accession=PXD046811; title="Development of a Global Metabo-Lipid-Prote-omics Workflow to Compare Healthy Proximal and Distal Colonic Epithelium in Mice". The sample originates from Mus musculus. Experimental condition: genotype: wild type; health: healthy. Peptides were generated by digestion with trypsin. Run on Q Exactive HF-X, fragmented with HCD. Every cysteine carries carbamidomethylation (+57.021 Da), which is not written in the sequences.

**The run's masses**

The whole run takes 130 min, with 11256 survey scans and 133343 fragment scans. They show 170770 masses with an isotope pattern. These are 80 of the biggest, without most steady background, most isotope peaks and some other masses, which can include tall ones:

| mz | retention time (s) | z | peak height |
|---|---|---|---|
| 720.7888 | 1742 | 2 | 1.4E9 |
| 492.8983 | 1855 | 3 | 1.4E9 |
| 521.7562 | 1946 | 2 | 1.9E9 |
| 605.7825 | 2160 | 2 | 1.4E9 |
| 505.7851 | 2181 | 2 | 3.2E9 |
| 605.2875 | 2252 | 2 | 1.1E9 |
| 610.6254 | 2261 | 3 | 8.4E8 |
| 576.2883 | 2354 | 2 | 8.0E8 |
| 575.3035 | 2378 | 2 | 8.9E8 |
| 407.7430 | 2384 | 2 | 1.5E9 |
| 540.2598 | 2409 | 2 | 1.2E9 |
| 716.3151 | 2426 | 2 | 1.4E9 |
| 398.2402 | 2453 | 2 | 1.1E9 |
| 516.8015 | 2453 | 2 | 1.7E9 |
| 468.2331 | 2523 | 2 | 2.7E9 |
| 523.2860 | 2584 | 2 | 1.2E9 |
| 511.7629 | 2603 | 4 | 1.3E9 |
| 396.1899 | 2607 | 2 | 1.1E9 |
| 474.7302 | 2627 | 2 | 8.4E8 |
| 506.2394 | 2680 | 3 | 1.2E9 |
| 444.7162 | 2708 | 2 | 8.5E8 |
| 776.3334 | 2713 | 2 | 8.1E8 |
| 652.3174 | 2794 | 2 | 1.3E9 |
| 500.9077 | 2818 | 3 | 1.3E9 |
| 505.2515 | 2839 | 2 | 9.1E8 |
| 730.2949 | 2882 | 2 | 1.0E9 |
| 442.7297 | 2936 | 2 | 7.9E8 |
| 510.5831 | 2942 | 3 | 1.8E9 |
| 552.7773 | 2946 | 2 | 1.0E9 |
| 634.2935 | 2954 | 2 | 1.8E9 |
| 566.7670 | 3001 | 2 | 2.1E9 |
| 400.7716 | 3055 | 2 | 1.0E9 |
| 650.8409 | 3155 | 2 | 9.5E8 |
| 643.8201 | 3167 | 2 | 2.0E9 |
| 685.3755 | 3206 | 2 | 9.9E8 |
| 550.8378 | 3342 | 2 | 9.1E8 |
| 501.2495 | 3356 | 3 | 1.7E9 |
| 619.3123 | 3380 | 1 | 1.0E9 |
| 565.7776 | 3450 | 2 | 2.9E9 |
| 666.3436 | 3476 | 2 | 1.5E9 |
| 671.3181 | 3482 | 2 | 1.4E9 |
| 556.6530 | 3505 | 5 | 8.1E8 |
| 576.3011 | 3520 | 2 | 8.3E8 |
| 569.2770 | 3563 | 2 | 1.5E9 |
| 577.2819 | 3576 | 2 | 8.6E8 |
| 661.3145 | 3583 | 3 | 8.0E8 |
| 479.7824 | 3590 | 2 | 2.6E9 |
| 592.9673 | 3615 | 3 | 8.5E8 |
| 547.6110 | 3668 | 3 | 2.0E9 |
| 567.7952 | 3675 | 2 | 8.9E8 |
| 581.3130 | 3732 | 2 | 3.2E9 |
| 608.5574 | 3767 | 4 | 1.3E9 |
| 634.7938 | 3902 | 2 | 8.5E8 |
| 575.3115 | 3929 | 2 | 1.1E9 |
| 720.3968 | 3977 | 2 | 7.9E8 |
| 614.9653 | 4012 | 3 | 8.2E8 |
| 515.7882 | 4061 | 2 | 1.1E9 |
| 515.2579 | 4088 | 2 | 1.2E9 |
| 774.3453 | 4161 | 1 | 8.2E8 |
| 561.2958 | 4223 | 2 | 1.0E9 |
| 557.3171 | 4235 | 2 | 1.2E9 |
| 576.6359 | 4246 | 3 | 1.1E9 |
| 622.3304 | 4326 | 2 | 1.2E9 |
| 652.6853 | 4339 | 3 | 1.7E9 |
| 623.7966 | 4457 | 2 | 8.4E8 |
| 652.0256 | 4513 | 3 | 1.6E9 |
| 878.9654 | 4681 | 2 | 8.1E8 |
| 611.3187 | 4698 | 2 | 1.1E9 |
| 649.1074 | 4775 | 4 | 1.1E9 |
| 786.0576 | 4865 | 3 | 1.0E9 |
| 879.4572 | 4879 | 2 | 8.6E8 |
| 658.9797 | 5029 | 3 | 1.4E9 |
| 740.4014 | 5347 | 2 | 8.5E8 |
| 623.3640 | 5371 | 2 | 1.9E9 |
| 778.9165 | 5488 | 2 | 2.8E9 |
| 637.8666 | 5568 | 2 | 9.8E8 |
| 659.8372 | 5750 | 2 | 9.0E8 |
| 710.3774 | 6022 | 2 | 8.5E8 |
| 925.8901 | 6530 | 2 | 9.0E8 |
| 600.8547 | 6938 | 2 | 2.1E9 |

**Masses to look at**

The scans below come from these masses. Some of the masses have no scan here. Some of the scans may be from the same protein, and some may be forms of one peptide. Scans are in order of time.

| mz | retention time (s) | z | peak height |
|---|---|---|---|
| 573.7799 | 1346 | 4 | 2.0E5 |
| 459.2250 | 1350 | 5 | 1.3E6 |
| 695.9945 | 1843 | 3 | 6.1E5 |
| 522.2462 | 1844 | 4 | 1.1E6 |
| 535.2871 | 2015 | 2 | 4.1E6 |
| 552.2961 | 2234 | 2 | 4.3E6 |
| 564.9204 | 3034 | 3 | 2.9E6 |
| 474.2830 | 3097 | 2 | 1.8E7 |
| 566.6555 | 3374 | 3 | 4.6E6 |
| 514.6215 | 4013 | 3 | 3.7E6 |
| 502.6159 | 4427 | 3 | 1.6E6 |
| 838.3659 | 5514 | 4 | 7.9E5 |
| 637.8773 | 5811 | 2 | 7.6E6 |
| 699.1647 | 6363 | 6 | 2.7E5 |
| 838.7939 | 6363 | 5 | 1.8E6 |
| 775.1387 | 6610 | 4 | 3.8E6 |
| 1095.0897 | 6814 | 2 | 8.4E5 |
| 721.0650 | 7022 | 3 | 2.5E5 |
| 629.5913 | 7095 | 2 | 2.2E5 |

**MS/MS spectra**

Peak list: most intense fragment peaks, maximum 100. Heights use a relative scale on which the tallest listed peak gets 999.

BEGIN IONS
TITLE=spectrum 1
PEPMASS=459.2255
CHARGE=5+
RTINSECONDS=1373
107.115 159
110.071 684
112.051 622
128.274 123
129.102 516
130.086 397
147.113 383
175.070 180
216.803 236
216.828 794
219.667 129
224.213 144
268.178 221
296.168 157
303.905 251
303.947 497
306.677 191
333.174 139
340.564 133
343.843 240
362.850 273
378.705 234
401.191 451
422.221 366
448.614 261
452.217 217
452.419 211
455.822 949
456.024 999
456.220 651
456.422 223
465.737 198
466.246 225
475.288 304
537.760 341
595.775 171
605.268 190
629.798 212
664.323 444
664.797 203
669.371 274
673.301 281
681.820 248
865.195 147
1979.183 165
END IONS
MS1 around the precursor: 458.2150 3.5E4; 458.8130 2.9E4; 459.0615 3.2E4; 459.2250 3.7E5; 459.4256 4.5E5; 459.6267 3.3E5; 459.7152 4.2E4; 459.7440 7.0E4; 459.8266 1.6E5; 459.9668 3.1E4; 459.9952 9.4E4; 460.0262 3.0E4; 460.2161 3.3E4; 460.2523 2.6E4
Ions assigned: 110.07: imm H; 129.10: y1-H2O; 130.09: y1-NH3; 147.11: y1; 268.18: b2-NH3; 306.68: y5^2; 378.71: y7^2; 422.22: y8^2; 455.82: precursor-NH3^5; 456.02: precursor-NH3^5 13C; 465.74: y9^2; 475.29: y4; 537.76: y11^2; 605.27: y18^3; 629.80: b12-NH3^2; 669.37: y6; 681.82: b13^2
Interpretation: KRPPSDIHDGDGSSSSGHQSLK (90%)

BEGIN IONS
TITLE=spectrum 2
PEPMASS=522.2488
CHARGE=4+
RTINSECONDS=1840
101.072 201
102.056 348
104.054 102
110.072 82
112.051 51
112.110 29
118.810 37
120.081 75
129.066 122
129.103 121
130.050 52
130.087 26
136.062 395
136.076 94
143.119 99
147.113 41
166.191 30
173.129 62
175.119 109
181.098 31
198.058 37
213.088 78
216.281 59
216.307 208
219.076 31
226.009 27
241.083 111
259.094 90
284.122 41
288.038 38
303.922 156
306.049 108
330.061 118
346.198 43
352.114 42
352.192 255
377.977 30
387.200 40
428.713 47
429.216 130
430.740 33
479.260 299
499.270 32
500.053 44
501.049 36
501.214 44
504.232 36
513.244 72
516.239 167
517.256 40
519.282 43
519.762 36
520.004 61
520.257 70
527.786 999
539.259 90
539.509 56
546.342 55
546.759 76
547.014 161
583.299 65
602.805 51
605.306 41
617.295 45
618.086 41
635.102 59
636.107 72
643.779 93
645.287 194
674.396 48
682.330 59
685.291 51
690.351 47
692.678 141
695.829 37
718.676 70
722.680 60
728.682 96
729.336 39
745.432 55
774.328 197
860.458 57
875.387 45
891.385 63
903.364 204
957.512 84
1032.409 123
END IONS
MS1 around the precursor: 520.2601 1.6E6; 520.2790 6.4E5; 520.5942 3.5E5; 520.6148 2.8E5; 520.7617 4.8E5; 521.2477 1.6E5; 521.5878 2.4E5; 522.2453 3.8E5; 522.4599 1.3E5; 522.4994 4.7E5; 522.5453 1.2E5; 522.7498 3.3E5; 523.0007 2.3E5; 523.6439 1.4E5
Ions assigned: 101.07: imm Q; 102.06: imm E; 175.12: y1; 284.12: internal PDA; 352.19: y10^3; 387.20: b3; 479.26: y9^2; 516.24: b4; 527.79: y10^2; 546.34: y5; 583.30: y11-H2O^2; 645.29: b5; 674.40: y6; 745.43: y7; 774.33: b6; 860.46: y8; 903.36: b7; 957.51: y9; 1032.41: b8
Interpretation: RTEEEEEEPPDAQTAAKR (99%)

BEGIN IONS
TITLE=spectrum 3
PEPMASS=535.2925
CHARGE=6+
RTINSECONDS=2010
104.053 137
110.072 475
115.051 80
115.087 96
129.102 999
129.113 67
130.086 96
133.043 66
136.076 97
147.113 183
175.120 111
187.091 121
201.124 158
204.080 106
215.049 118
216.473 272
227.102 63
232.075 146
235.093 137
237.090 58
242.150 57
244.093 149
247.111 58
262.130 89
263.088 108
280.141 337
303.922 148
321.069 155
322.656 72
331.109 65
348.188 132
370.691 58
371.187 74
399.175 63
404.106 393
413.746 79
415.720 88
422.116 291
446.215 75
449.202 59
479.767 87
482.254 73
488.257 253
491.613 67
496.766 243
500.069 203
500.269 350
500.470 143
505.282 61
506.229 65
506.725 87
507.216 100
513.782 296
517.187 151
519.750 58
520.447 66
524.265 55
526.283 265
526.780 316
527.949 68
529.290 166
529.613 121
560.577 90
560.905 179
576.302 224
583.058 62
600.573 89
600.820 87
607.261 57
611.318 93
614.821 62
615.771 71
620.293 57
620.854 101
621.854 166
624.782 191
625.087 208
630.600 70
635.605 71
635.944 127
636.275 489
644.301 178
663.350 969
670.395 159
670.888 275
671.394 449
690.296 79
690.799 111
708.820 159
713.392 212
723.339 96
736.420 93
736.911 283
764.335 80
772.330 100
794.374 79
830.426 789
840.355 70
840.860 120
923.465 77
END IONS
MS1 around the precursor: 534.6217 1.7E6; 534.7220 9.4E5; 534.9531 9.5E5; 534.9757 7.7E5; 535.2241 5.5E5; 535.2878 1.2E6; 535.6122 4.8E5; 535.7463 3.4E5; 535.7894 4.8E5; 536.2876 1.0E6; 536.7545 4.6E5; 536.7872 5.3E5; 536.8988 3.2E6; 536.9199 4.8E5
Ions assigned: none
Interpretation: no reliable match

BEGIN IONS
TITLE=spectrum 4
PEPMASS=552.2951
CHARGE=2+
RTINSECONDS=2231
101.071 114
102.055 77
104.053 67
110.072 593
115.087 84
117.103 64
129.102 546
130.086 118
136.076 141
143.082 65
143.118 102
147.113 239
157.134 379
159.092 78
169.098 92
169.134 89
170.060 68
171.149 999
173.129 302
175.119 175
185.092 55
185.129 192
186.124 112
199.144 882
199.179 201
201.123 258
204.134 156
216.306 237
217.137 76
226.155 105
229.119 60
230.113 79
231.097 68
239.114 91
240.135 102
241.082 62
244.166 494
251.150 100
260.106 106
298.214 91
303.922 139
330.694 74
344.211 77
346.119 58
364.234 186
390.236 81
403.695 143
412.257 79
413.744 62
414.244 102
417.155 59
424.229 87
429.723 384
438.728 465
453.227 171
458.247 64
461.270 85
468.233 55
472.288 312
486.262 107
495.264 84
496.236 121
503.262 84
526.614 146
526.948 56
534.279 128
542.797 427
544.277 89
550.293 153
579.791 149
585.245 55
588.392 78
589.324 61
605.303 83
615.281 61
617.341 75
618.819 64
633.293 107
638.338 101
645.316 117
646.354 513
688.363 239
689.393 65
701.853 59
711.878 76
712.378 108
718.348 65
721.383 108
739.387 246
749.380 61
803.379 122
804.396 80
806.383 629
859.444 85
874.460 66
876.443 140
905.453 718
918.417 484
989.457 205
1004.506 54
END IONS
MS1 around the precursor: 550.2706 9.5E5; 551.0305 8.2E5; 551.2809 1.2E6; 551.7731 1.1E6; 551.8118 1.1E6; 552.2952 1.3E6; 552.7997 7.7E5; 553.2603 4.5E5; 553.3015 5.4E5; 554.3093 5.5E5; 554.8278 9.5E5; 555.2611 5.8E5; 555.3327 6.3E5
Ions assigned: 101.07: imm Q; 129.10: y1-H2O; 130.09: y1-NH3; 147.11: y1; 171.15: a2; 186.12: y2-H2O; 199.14: b2; 204.13: y2; 298.21: b3; 346.12: internal CGQ; 390.24: y4; 403.70: y8^2; 417.16: internal CGQA; 453.23: y9^2; 458.25: b4; 461.27: y5; 589.32: y6; 646.35: y7; 806.38: y8; 905.45: y9; 1004.51: y10
Interpretation: VVVCGQASVGK (90%)
Likely co-fragmented peptide: LADDSEPTVR (2+), giving 175.12: y1; 185.13: b2; 472.29: y4; 688.36: y6; 918.42: y8; 989.46: y9

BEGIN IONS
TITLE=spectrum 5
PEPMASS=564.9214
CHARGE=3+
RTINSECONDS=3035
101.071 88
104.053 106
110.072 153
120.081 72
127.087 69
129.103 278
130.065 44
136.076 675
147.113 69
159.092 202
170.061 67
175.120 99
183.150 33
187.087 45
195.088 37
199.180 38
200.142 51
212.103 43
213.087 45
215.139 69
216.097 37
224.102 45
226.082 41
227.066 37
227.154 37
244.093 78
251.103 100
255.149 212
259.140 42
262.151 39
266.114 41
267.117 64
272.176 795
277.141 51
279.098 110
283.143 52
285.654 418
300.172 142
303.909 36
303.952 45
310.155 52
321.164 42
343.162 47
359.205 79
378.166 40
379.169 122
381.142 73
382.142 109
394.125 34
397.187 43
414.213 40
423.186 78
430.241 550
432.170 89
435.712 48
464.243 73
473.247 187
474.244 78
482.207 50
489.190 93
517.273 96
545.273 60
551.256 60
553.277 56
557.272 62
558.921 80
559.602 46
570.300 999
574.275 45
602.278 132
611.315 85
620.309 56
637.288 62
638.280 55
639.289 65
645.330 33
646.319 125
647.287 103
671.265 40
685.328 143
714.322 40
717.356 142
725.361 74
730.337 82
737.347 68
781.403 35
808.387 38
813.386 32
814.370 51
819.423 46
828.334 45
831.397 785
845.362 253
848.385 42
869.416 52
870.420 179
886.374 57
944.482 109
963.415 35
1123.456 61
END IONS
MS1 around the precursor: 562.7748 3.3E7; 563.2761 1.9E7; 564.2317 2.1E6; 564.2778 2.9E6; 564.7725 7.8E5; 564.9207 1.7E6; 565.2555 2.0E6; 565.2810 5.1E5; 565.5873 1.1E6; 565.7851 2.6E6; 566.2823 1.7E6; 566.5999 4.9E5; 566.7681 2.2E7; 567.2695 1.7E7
Ions assigned: 101.07: imm Q; 104.05: imm M; 110.07: imm H; 136.08: imm Y; 175.12: y1; 195.09: internal HG; 212.10: internal PN; 213.09: internal DP; 216.10: internal QD-CO; 244.09: internal QD; 251.10: internal DY-CO; 255.15: y2-NH3; 267.12: a2; 272.18: y2; 277.14: y5-NH3^2; 279.10: internal DY; 285.65: y5^2; 343.16: y6^2; 359.21: y3; 394.13: internal DYD; 423.19: b7^2; 432.17: b3; 473.25: y4; 482.21: y8^2; 489.19: b4; 553.28: y5-NH3; 558.92: precursor-H2O^3; 570.30: y5; 602.28: b5; 685.33: y6; 730.34: b6; 828.33: b7-NH3; 845.36: b7; 848.39: y7; 963.42: y8; 1123.46: b9
Interpretation: MYHGIQDYDPNSPR (99%)
Likely co-fragmented peptide: WINATDPSAR (2+), giving 300.17: b2; 414.21: b3; 430.24: y4; 545.27: y5; 646.32: y6; 717.36: y7; 831.40: y8; 944.48: y9

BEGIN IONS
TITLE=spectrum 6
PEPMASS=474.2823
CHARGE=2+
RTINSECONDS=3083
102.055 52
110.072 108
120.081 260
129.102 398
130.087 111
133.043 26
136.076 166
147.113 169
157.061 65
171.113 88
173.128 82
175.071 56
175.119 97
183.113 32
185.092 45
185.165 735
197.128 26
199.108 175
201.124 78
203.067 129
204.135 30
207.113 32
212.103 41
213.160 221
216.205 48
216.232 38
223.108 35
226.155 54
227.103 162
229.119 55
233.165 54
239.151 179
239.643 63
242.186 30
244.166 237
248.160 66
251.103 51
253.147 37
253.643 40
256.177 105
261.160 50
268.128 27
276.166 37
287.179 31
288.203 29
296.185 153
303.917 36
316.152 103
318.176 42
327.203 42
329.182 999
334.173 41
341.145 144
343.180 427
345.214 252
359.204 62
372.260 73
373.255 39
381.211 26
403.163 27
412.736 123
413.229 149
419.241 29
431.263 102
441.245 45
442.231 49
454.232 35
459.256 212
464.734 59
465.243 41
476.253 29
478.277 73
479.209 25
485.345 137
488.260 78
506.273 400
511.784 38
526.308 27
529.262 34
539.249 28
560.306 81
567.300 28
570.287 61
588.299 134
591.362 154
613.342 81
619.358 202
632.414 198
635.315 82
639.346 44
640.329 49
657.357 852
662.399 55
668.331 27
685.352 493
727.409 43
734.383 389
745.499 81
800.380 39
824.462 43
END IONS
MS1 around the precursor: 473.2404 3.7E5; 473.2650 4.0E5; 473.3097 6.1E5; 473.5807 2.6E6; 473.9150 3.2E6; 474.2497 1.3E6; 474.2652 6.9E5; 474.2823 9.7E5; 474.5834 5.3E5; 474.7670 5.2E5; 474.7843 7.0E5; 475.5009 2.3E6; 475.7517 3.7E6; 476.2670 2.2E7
Ions assigned: 120.08: imm F; 129.10: y1-H2O; 130.09: y1-NH3; 147.11: y1; 175.07: a2; 203.07: b2; 226.16: y2-H2O; 244.17: y2; 316.15: b3; 372.26: y3; 373.26: y6^2; 485.35: y4; 632.41: y5; 745.50: y6
Interpretation: SDLFLKPK (90%)
Likely co-fragmented peptide: VRYSLDPENPTK (3+), giving 248.16: y2; 256.18: b2; 345.21: y3; 419.24: b3; 459.26: y4; 506.27: b4; 588.30: y5; 619.36: b5; 685.35: y6; 734.38: b6; 800.38: y7

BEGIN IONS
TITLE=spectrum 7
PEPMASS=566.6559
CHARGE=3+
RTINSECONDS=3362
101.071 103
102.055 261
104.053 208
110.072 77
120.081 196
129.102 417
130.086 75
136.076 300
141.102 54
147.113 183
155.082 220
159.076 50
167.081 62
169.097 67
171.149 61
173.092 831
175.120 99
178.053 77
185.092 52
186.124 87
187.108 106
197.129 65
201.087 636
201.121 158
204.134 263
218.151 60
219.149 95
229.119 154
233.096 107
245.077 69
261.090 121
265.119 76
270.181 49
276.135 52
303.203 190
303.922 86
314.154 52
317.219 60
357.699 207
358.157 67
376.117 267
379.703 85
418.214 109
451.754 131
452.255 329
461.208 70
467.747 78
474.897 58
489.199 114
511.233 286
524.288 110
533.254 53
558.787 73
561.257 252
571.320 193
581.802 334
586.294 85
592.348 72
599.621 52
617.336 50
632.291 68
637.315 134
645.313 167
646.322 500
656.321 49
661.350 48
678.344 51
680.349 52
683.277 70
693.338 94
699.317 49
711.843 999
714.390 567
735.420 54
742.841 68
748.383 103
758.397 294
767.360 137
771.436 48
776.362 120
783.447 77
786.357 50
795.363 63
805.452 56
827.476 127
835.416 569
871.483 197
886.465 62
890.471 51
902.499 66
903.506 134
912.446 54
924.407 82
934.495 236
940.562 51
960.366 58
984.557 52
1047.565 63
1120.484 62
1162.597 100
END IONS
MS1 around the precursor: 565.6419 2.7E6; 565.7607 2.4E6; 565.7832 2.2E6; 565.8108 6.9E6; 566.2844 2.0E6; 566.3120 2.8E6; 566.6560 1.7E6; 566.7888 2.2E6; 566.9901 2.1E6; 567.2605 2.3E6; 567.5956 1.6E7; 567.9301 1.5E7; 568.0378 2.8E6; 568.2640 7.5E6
Ions assigned: 102.06: imm E; 129.10: y1-H2O; 130.09: y1-NH3; 147.11: y1; 314.15: b6-H2O^2; 357.70: y6^2; 379.70: b7^2; 617.34: y5; 645.31: b6; 714.39: y6; 758.40: b7; 771.44: y14^2; 827.48: y7; 871.48: b8; 940.56: y8; 984.56: b9
Interpretation: RAGVTCIILPAENRK (90%)

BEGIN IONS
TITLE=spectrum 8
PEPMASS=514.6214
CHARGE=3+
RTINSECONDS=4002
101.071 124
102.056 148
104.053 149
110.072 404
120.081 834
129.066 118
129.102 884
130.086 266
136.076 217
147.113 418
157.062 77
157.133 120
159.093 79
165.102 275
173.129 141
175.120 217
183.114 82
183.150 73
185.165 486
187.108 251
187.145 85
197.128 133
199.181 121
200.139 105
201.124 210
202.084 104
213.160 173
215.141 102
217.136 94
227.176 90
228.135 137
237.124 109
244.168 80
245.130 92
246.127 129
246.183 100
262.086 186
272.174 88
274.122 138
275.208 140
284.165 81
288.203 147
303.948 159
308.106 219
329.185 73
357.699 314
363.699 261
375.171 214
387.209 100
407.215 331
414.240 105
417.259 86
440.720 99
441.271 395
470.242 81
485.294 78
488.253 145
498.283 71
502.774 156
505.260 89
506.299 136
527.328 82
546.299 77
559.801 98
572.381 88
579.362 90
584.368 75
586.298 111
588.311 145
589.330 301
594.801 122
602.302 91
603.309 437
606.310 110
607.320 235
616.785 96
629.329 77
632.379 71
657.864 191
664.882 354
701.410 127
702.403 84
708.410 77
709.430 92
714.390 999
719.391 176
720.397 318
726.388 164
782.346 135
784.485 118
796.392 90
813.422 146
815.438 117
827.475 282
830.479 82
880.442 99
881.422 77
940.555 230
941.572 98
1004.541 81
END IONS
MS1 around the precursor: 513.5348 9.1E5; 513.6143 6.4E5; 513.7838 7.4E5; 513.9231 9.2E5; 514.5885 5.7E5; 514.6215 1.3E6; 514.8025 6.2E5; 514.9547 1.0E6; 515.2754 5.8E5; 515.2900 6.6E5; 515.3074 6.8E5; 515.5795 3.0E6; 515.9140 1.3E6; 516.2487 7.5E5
Relative to scan 7, this peptide measures about 156.10 Da lighter. The peaks in common include that scan's y1, y6, y6^2, y7 and y8. Moved by the same mass: that scan's b7 to 602.30 (b6 here).
Ions assigned: 101.07: a2; 102.06: imm E; 129.07: b2; 129.10: y1-H2O; 130.09: y1-NH3; 147.11: y1; 200.14: a3; 228.14: b3; 329.19: b4; 357.70: y6^2; 375.17: internal TCI; 387.21: internal CII; 414.24: y7^2; 417.26: y3; 488.25: internal TCII; 527.33: y9^2; 546.30: y4; 602.30: b6; 657.86: y11^2; 714.39: y6; 827.48: y7; 940.56: y8
Interpretation: AGVTCIILPAENRK (99%)

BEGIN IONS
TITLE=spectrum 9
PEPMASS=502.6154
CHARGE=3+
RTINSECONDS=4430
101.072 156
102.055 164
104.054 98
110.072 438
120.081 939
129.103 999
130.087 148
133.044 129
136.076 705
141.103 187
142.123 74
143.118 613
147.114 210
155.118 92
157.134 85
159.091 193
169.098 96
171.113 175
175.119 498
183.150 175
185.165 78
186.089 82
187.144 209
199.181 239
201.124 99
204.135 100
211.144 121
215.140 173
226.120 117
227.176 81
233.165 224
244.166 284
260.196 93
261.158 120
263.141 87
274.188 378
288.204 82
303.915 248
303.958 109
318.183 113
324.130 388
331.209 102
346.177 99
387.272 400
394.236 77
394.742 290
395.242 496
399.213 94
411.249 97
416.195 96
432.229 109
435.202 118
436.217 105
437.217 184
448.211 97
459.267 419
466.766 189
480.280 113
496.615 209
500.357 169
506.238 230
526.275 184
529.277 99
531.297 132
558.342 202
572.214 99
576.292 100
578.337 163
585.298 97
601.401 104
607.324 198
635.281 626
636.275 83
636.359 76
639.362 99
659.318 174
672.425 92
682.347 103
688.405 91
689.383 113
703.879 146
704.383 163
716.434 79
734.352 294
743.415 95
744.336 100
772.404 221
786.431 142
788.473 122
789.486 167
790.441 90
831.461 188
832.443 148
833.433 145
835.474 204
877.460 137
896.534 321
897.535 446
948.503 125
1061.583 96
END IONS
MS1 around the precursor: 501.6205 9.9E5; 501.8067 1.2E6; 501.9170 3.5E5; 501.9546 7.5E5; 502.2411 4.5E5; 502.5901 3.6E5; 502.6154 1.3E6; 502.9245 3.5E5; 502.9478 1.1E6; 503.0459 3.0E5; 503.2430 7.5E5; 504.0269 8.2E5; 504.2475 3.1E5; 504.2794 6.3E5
Ions assigned: 101.07: a1; 120.08: imm F; 175.12: y1; 186.09: b2; 274.19: y2; 387.27: y3; 416.20: b4-H2O; 480.28: y8^2; 496.62: precursor-H2O^3; 500.36: y4; 529.28: b5-H2O; 601.40: y5; 689.38: y12^2; 716.43: y6; 772.40: b7-H2O; 831.46: y7
Interpretation: QGTFIKDDTLLVR (99%)
Likely co-fragmented peptide: AVADHIPQLVQGVR (3+), giving 171.11: b2; 331.21: y3; 459.27: y4; 607.32: b6; 896.53: y8

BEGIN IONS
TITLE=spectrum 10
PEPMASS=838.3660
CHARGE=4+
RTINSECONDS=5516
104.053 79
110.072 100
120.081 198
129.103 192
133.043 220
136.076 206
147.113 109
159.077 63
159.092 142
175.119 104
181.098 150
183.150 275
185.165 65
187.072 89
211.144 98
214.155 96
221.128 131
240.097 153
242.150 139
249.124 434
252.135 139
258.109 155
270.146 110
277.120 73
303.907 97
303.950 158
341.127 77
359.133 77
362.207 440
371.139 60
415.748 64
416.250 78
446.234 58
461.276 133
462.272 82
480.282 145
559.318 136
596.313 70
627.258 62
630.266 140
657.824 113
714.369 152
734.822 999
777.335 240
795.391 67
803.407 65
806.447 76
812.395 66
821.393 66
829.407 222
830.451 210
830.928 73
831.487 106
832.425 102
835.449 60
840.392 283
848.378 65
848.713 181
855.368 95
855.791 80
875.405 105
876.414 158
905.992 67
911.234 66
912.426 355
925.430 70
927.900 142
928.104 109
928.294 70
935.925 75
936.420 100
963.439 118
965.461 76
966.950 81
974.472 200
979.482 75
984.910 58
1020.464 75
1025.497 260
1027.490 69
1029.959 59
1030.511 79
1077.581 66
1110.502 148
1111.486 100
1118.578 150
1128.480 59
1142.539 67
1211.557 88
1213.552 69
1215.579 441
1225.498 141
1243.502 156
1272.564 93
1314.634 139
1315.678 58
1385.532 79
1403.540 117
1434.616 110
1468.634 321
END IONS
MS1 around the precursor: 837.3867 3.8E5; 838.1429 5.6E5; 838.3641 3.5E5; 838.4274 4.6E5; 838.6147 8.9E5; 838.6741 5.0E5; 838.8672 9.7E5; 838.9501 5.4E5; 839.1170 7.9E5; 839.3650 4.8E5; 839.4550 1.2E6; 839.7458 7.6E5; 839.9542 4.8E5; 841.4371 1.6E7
Ions assigned: 104.05: imm M; 110.07: imm H; 120.08: imm F; 129.10: y1-H2O; 133.04: imm C(cam); 136.08: imm Y; 147.11: y1; 240.10: b2-H2O; 252.14: internal PTA-H2O; 258.11: b2; 270.15: internal PTA; 371.14: b3-H2O; 480.28: internal PTAPI; 630.27: y5; 734.82: y12^2; 777.34: y6; 875.41: y15^2; 876.41: y7; 963.44: y8; 965.46: y17-H2O^2; 974.47: y17^2; 1110.50: y9; 1128.48: b9; 1211.56: y10; 1225.50: b10-H2O; 1243.50: b10; 1385.53: b11-H2O; 1403.54: b11; 1468.63: y12
Interpretation: EQMPNHYDLDCPTAPIPCTFSVFGCHEK (90%)

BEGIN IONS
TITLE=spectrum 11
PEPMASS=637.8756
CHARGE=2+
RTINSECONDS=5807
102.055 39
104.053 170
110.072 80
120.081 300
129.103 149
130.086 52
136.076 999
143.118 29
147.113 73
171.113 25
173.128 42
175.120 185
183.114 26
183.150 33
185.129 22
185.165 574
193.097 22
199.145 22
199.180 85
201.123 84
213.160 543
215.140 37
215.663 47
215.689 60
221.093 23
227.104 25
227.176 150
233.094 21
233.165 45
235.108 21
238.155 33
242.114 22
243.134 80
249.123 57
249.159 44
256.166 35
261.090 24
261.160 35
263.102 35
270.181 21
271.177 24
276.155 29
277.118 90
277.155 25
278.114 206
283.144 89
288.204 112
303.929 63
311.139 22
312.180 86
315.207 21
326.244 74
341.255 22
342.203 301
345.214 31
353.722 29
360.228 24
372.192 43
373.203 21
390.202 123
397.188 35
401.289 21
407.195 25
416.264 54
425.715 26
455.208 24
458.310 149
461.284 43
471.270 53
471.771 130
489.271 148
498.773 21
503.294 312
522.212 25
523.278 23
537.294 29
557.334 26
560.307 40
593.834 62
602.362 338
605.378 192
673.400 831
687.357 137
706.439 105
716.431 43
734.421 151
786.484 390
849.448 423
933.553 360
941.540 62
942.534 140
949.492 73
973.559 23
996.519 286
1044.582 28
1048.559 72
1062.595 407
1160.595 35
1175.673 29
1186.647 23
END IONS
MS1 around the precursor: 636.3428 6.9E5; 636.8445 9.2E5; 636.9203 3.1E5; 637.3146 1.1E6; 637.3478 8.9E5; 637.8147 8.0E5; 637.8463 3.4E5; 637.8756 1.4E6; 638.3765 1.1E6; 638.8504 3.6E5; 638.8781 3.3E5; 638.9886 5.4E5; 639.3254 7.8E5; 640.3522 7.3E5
Ions assigned: 102.06: imm E; 120.08: imm F; 143.12: internal AV-CO; 171.11: internal AV; 175.12: y1; 185.13: internal IA; 185.17: a2; 213.16: b2; 215.14: internal LE-CO; 233.17: internal FI-CO; 243.13: internal LE; 249.12: internal EF-CO; 261.16: internal FI; 271.18: y2-NH3; 277.12: internal EF; 288.20: y2; 342.20: b3; 372.19: internal LEF-H2O; 390.20: internal LEF; 416.26: y3; 489.27: b4; 503.29: y4; 673.40: b6; 786.48: y7; 933.55: y8; 1044.58: y9-H2O; 1062.60: y9; 1175.67: y10
Interpretation: VLEFIAVSQLR (99%)
Likely co-fragmented peptide: GGYFDEFGIIR (2+), giving 278.11: b3; 401.29: y3; 458.31: y4; 605.38: y5; 734.42: y6; 849.45: y7; 996.52: y8

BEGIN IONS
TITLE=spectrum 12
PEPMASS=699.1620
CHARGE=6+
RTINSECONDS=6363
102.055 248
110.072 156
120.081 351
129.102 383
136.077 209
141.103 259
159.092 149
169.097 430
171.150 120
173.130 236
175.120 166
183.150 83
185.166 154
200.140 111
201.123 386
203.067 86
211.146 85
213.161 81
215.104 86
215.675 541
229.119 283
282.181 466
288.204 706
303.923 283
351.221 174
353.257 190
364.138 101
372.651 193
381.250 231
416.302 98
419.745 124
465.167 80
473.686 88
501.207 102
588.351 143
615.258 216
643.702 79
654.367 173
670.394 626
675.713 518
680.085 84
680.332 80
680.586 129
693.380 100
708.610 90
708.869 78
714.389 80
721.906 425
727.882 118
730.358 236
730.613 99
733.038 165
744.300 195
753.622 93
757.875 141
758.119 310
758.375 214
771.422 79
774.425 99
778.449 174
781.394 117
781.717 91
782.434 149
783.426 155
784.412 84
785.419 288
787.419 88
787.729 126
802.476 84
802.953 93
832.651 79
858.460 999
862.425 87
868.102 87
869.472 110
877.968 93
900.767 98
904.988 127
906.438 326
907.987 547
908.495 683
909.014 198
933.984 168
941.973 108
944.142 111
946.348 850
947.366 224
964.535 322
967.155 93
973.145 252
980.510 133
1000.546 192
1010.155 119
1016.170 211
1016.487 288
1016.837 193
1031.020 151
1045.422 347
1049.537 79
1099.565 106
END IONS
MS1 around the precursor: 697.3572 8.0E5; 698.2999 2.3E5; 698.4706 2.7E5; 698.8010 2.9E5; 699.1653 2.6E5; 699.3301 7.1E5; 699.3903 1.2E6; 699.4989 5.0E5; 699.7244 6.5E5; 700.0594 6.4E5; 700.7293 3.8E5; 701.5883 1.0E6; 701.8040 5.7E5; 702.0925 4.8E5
Ions assigned: 102.06: imm E; 110.07: imm H; 120.08: imm F; 136.08: imm Y; 175.12: y1; 200.14: y3-NH3^2; 288.20: y2; 351.22: y6^2; 364.14: b6-NH3^2; 372.65: b6^2; 416.30: y3; 465.17: b8-NH3^2; 473.69: b8^2; 501.21: b4; 588.35: y5; 615.26: b5; 727.88: y12^2; 733.04: y19^3; 744.30: b6; 868.10: y22^3; 906.44: y23^3; 944.14: y24^3; 946.35: b8; 973.15: y25^3; 1016.17: y26^3; 1045.42: b9
Interpretation: RDDNNESDVVESLDEIYHTGTFAQIHEMQDLGDKLR (90%)
Likely co-fragmented peptide: APLVCLPVFVSKDPGLDLR (3+), giving 169.10: b2; 282.18: b3; 381.25: b4; 654.37: b6; 670.39: y6; 785.42: y7; 1000.55: y9

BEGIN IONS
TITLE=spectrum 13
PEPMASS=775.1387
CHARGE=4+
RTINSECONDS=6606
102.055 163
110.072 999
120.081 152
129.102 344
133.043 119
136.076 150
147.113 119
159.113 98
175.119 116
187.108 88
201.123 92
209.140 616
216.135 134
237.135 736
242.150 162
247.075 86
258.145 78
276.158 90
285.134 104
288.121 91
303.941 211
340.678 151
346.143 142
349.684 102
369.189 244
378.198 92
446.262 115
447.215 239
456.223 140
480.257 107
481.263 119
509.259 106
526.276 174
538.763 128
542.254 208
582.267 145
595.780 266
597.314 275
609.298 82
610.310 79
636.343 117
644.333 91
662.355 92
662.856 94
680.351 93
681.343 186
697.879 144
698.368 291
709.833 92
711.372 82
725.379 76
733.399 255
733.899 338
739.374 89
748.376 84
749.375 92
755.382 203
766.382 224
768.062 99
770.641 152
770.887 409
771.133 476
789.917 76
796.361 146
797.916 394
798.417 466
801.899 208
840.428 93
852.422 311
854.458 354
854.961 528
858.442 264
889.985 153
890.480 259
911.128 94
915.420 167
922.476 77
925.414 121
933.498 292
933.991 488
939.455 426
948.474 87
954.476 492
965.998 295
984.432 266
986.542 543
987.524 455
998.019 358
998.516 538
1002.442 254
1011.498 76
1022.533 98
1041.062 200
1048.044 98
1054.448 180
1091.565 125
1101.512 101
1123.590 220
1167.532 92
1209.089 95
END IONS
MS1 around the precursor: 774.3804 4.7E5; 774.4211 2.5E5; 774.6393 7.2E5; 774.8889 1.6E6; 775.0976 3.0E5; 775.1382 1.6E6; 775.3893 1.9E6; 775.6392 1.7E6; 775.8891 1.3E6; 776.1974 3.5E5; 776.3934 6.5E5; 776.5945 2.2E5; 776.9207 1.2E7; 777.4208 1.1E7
Ions assigned: 102.06: imm E; 110.07: imm H; 120.08: imm F; 175.12: y1; 209.14: a2; 237.14: b2; 346.14: internal VMD; 538.76: y9^2; 582.27: b5; 595.78: y10^2; 636.34: y5; 644.33: y17^3; 681.34: b6; 709.83: y12^2; 739.37: b13-H2O^2; 748.38: b13^2; 749.38: b20^3; 766.38: y13^2; 768.06: y20^3; 770.64: precursor-H2O^4; 770.89: precursor-NH3^4; 771.13: precursor-NH3^4 13C; 796.36: b7; 801.90: y14^2; 840.43: b15^2; 852.42: y7; 858.44: y15^2; 922.48: y16^2; 925.41: b8; 939.46: y8; 954.48: b17^2; 966.00: y17^2; 1011.50: b18^2; 1022.53: y18^2; 1054.45: b9; 1167.53: b10; 1209.09: y21^2
Interpretation: HVMDVVDEELSKLALLDNHSSEFNVTR (99%)

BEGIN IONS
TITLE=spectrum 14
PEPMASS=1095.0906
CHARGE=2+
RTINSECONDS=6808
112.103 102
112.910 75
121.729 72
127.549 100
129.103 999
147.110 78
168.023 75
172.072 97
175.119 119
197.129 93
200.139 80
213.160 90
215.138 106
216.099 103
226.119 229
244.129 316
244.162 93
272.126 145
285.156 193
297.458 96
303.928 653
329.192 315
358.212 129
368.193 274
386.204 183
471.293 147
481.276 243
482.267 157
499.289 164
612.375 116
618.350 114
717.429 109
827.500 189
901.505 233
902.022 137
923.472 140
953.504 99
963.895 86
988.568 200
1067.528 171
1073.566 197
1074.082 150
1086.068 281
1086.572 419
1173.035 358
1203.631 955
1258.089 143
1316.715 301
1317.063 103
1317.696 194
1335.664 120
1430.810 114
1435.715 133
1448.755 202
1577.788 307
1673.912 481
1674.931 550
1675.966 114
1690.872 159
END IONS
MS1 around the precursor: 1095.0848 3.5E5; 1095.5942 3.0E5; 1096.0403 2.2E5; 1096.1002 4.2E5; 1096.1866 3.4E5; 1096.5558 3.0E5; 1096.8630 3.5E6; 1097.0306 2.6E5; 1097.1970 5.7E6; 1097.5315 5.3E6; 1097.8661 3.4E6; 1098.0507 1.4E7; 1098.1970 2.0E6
Ions assigned: 129.10: y1-H2O; 147.11: y1; 172.07: b2; 285.16: b3; 368.19: b4-H2O; 386.20: b4; 471.29: a5; 481.28: b5-H2O; 482.27: b5-NH3; 499.29: b5; 612.38: b6; 618.35: y5; 988.57: y9; 1086.07: precursor-H2O^2; 1086.57: precursor-NH3^2; 1335.66: y11; 1448.76: y12; 1577.79: y13; 1690.87: y14
Interpretation: NGLTLIELW(diox)EGLTVDDIKK (85%)

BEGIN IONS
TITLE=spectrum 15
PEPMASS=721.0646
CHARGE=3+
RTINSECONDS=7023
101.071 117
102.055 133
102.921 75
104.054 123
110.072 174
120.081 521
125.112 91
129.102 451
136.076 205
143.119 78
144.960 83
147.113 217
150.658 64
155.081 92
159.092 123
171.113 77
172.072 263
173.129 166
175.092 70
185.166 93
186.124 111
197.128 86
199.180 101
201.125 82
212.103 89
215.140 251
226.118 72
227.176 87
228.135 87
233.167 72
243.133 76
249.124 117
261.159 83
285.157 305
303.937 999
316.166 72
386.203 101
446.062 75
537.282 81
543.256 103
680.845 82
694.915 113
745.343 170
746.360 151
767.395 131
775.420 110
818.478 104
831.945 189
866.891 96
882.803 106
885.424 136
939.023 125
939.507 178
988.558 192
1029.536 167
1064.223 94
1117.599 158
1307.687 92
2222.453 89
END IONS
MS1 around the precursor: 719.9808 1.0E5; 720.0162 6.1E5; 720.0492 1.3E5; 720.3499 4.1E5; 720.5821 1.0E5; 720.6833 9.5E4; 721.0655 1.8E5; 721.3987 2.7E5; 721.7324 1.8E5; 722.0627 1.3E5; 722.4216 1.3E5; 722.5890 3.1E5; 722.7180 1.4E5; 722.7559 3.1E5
Compared with scan 14, the neutral mass is about 27.99 Da lighter. The peaks in common include scan 14's b2, b3, b4, y1 and y9. Shifted by that mass: that scan's y11 to 1307.69.
Ions assigned: 102.06: imm E; 129.10: y1-H2O; 147.11: y1; 159.09: imm W; 172.07: b2; 285.16: b3; 386.20: b4; 775.42: y13^2; 818.48: y7; 831.95: y14^2; 939.02: y16^2; 988.56: y9; 1117.60: y10; 1307.69: y11
Interpretation: NGLTLIELW(kyn)EGLTVDDIKK (90%)

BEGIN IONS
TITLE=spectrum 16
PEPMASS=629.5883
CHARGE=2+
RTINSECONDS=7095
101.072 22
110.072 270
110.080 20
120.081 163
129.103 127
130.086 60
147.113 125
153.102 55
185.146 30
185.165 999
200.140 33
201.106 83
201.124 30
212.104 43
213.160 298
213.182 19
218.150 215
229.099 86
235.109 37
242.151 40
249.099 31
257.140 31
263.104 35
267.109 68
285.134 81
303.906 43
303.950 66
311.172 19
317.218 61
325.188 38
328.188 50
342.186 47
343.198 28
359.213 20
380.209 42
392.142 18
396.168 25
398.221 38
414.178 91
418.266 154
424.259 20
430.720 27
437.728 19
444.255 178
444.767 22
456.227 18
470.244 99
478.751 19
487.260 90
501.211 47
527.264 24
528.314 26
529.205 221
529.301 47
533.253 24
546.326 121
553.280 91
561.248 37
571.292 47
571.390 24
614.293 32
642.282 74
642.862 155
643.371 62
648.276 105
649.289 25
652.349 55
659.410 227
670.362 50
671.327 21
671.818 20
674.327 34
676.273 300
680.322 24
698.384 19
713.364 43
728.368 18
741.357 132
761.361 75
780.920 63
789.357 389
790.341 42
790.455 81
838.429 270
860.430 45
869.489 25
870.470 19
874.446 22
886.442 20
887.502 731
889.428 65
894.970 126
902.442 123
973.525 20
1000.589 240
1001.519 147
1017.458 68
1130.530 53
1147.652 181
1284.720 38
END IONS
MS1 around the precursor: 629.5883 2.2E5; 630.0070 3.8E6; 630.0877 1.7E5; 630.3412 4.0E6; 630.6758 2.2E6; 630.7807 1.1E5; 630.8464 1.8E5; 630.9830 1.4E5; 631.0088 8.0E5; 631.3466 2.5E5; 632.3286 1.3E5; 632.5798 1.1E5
Ions assigned: none
Interpretation: unidentified
Seems to contain ions of: VLDFEHFLPMLQTVAK (3+), giving 147.11: y1; 213.16: b2; 218.15: y2; 317.22: y3; 328.19: b3; 418.27: y4; 546.33: y5; 659.41: y6; 741.36: b6; 887.50: y8; 1000.59: y9; 1147.65: y10; 1284.72: y11

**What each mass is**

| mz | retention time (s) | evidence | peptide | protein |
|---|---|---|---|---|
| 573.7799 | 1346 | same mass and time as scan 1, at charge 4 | KRPPSDIHDGDGSSSSGHQSLK | Rgs10 |
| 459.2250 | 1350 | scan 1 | KRPPSDIHDGDGSSSSGHQSLK | Rgs10 |
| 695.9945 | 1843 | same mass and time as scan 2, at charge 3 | RTEEEEEEPPDAQTAAKR | Rgs10 |
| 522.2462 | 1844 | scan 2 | RTEEEEEEPPDAQTAAKR | Rgs10 |
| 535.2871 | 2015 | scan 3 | unknown | - |
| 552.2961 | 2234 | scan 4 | VVVCGQASVGK | Nkiras2 |
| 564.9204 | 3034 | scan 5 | MYHGIQDYDPNSPR | Phyh |
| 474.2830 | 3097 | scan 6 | SDLFLKPK | Rgs10 |
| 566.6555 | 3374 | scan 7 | RAGVTCIILPAENRK | Lonp1 |
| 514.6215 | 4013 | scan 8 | AGVTCIILPAENRK | Lonp1 |
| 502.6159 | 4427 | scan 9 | QGTFIKDDTLLVR | Traf6 |
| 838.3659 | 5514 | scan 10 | EQMPNHYDLDCPTAPIPCTFSVFGCHEK | Traf6 |
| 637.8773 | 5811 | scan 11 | VLEFIAVSQLR | Lonp1 |
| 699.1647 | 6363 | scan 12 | RDDNNESDVVESLDEIYHTGTFAQIHEMQDLGDKLR | Lonp1 |
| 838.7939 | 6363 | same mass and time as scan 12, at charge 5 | RDDNNESDVVESLDEIYHTGTFAQIHEMQDLGDKLR | Lonp1 |
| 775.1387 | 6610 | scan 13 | HVMDVVDEELSKLALLDNHSSEFNVTR | Lonp1 |
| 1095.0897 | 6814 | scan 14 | NGLTLIELW(diox)EGLTVDDIKK | Oxct1 |
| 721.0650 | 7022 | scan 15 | NGLTLIELW(kyn)EGLTVDDIKK | Oxct1 |
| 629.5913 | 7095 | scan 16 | unknown | - |

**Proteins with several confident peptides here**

- Scans 1, 2 and 6: 3 peptides of Regulator of G-protein signaling 10 (Rgs10, Q9CQE5). These scans cover residues 12-33 and 149-174 of its 181 residues.
- Scans 7, 8, 11, 12 and 13: 5 peptides of Lon protease homolog, mitochondrial (Lonp1, Q8CGK3). These scans cover residues 158-193, 422-448, 490-500 and 893-907 of its 949 residues.
- Scans 9 and 10: 2 peptides of TNF receptor-associated factor 6 (Traf6, P70196). These scans cover residues 225-252 and 492-504 of its 530 residues.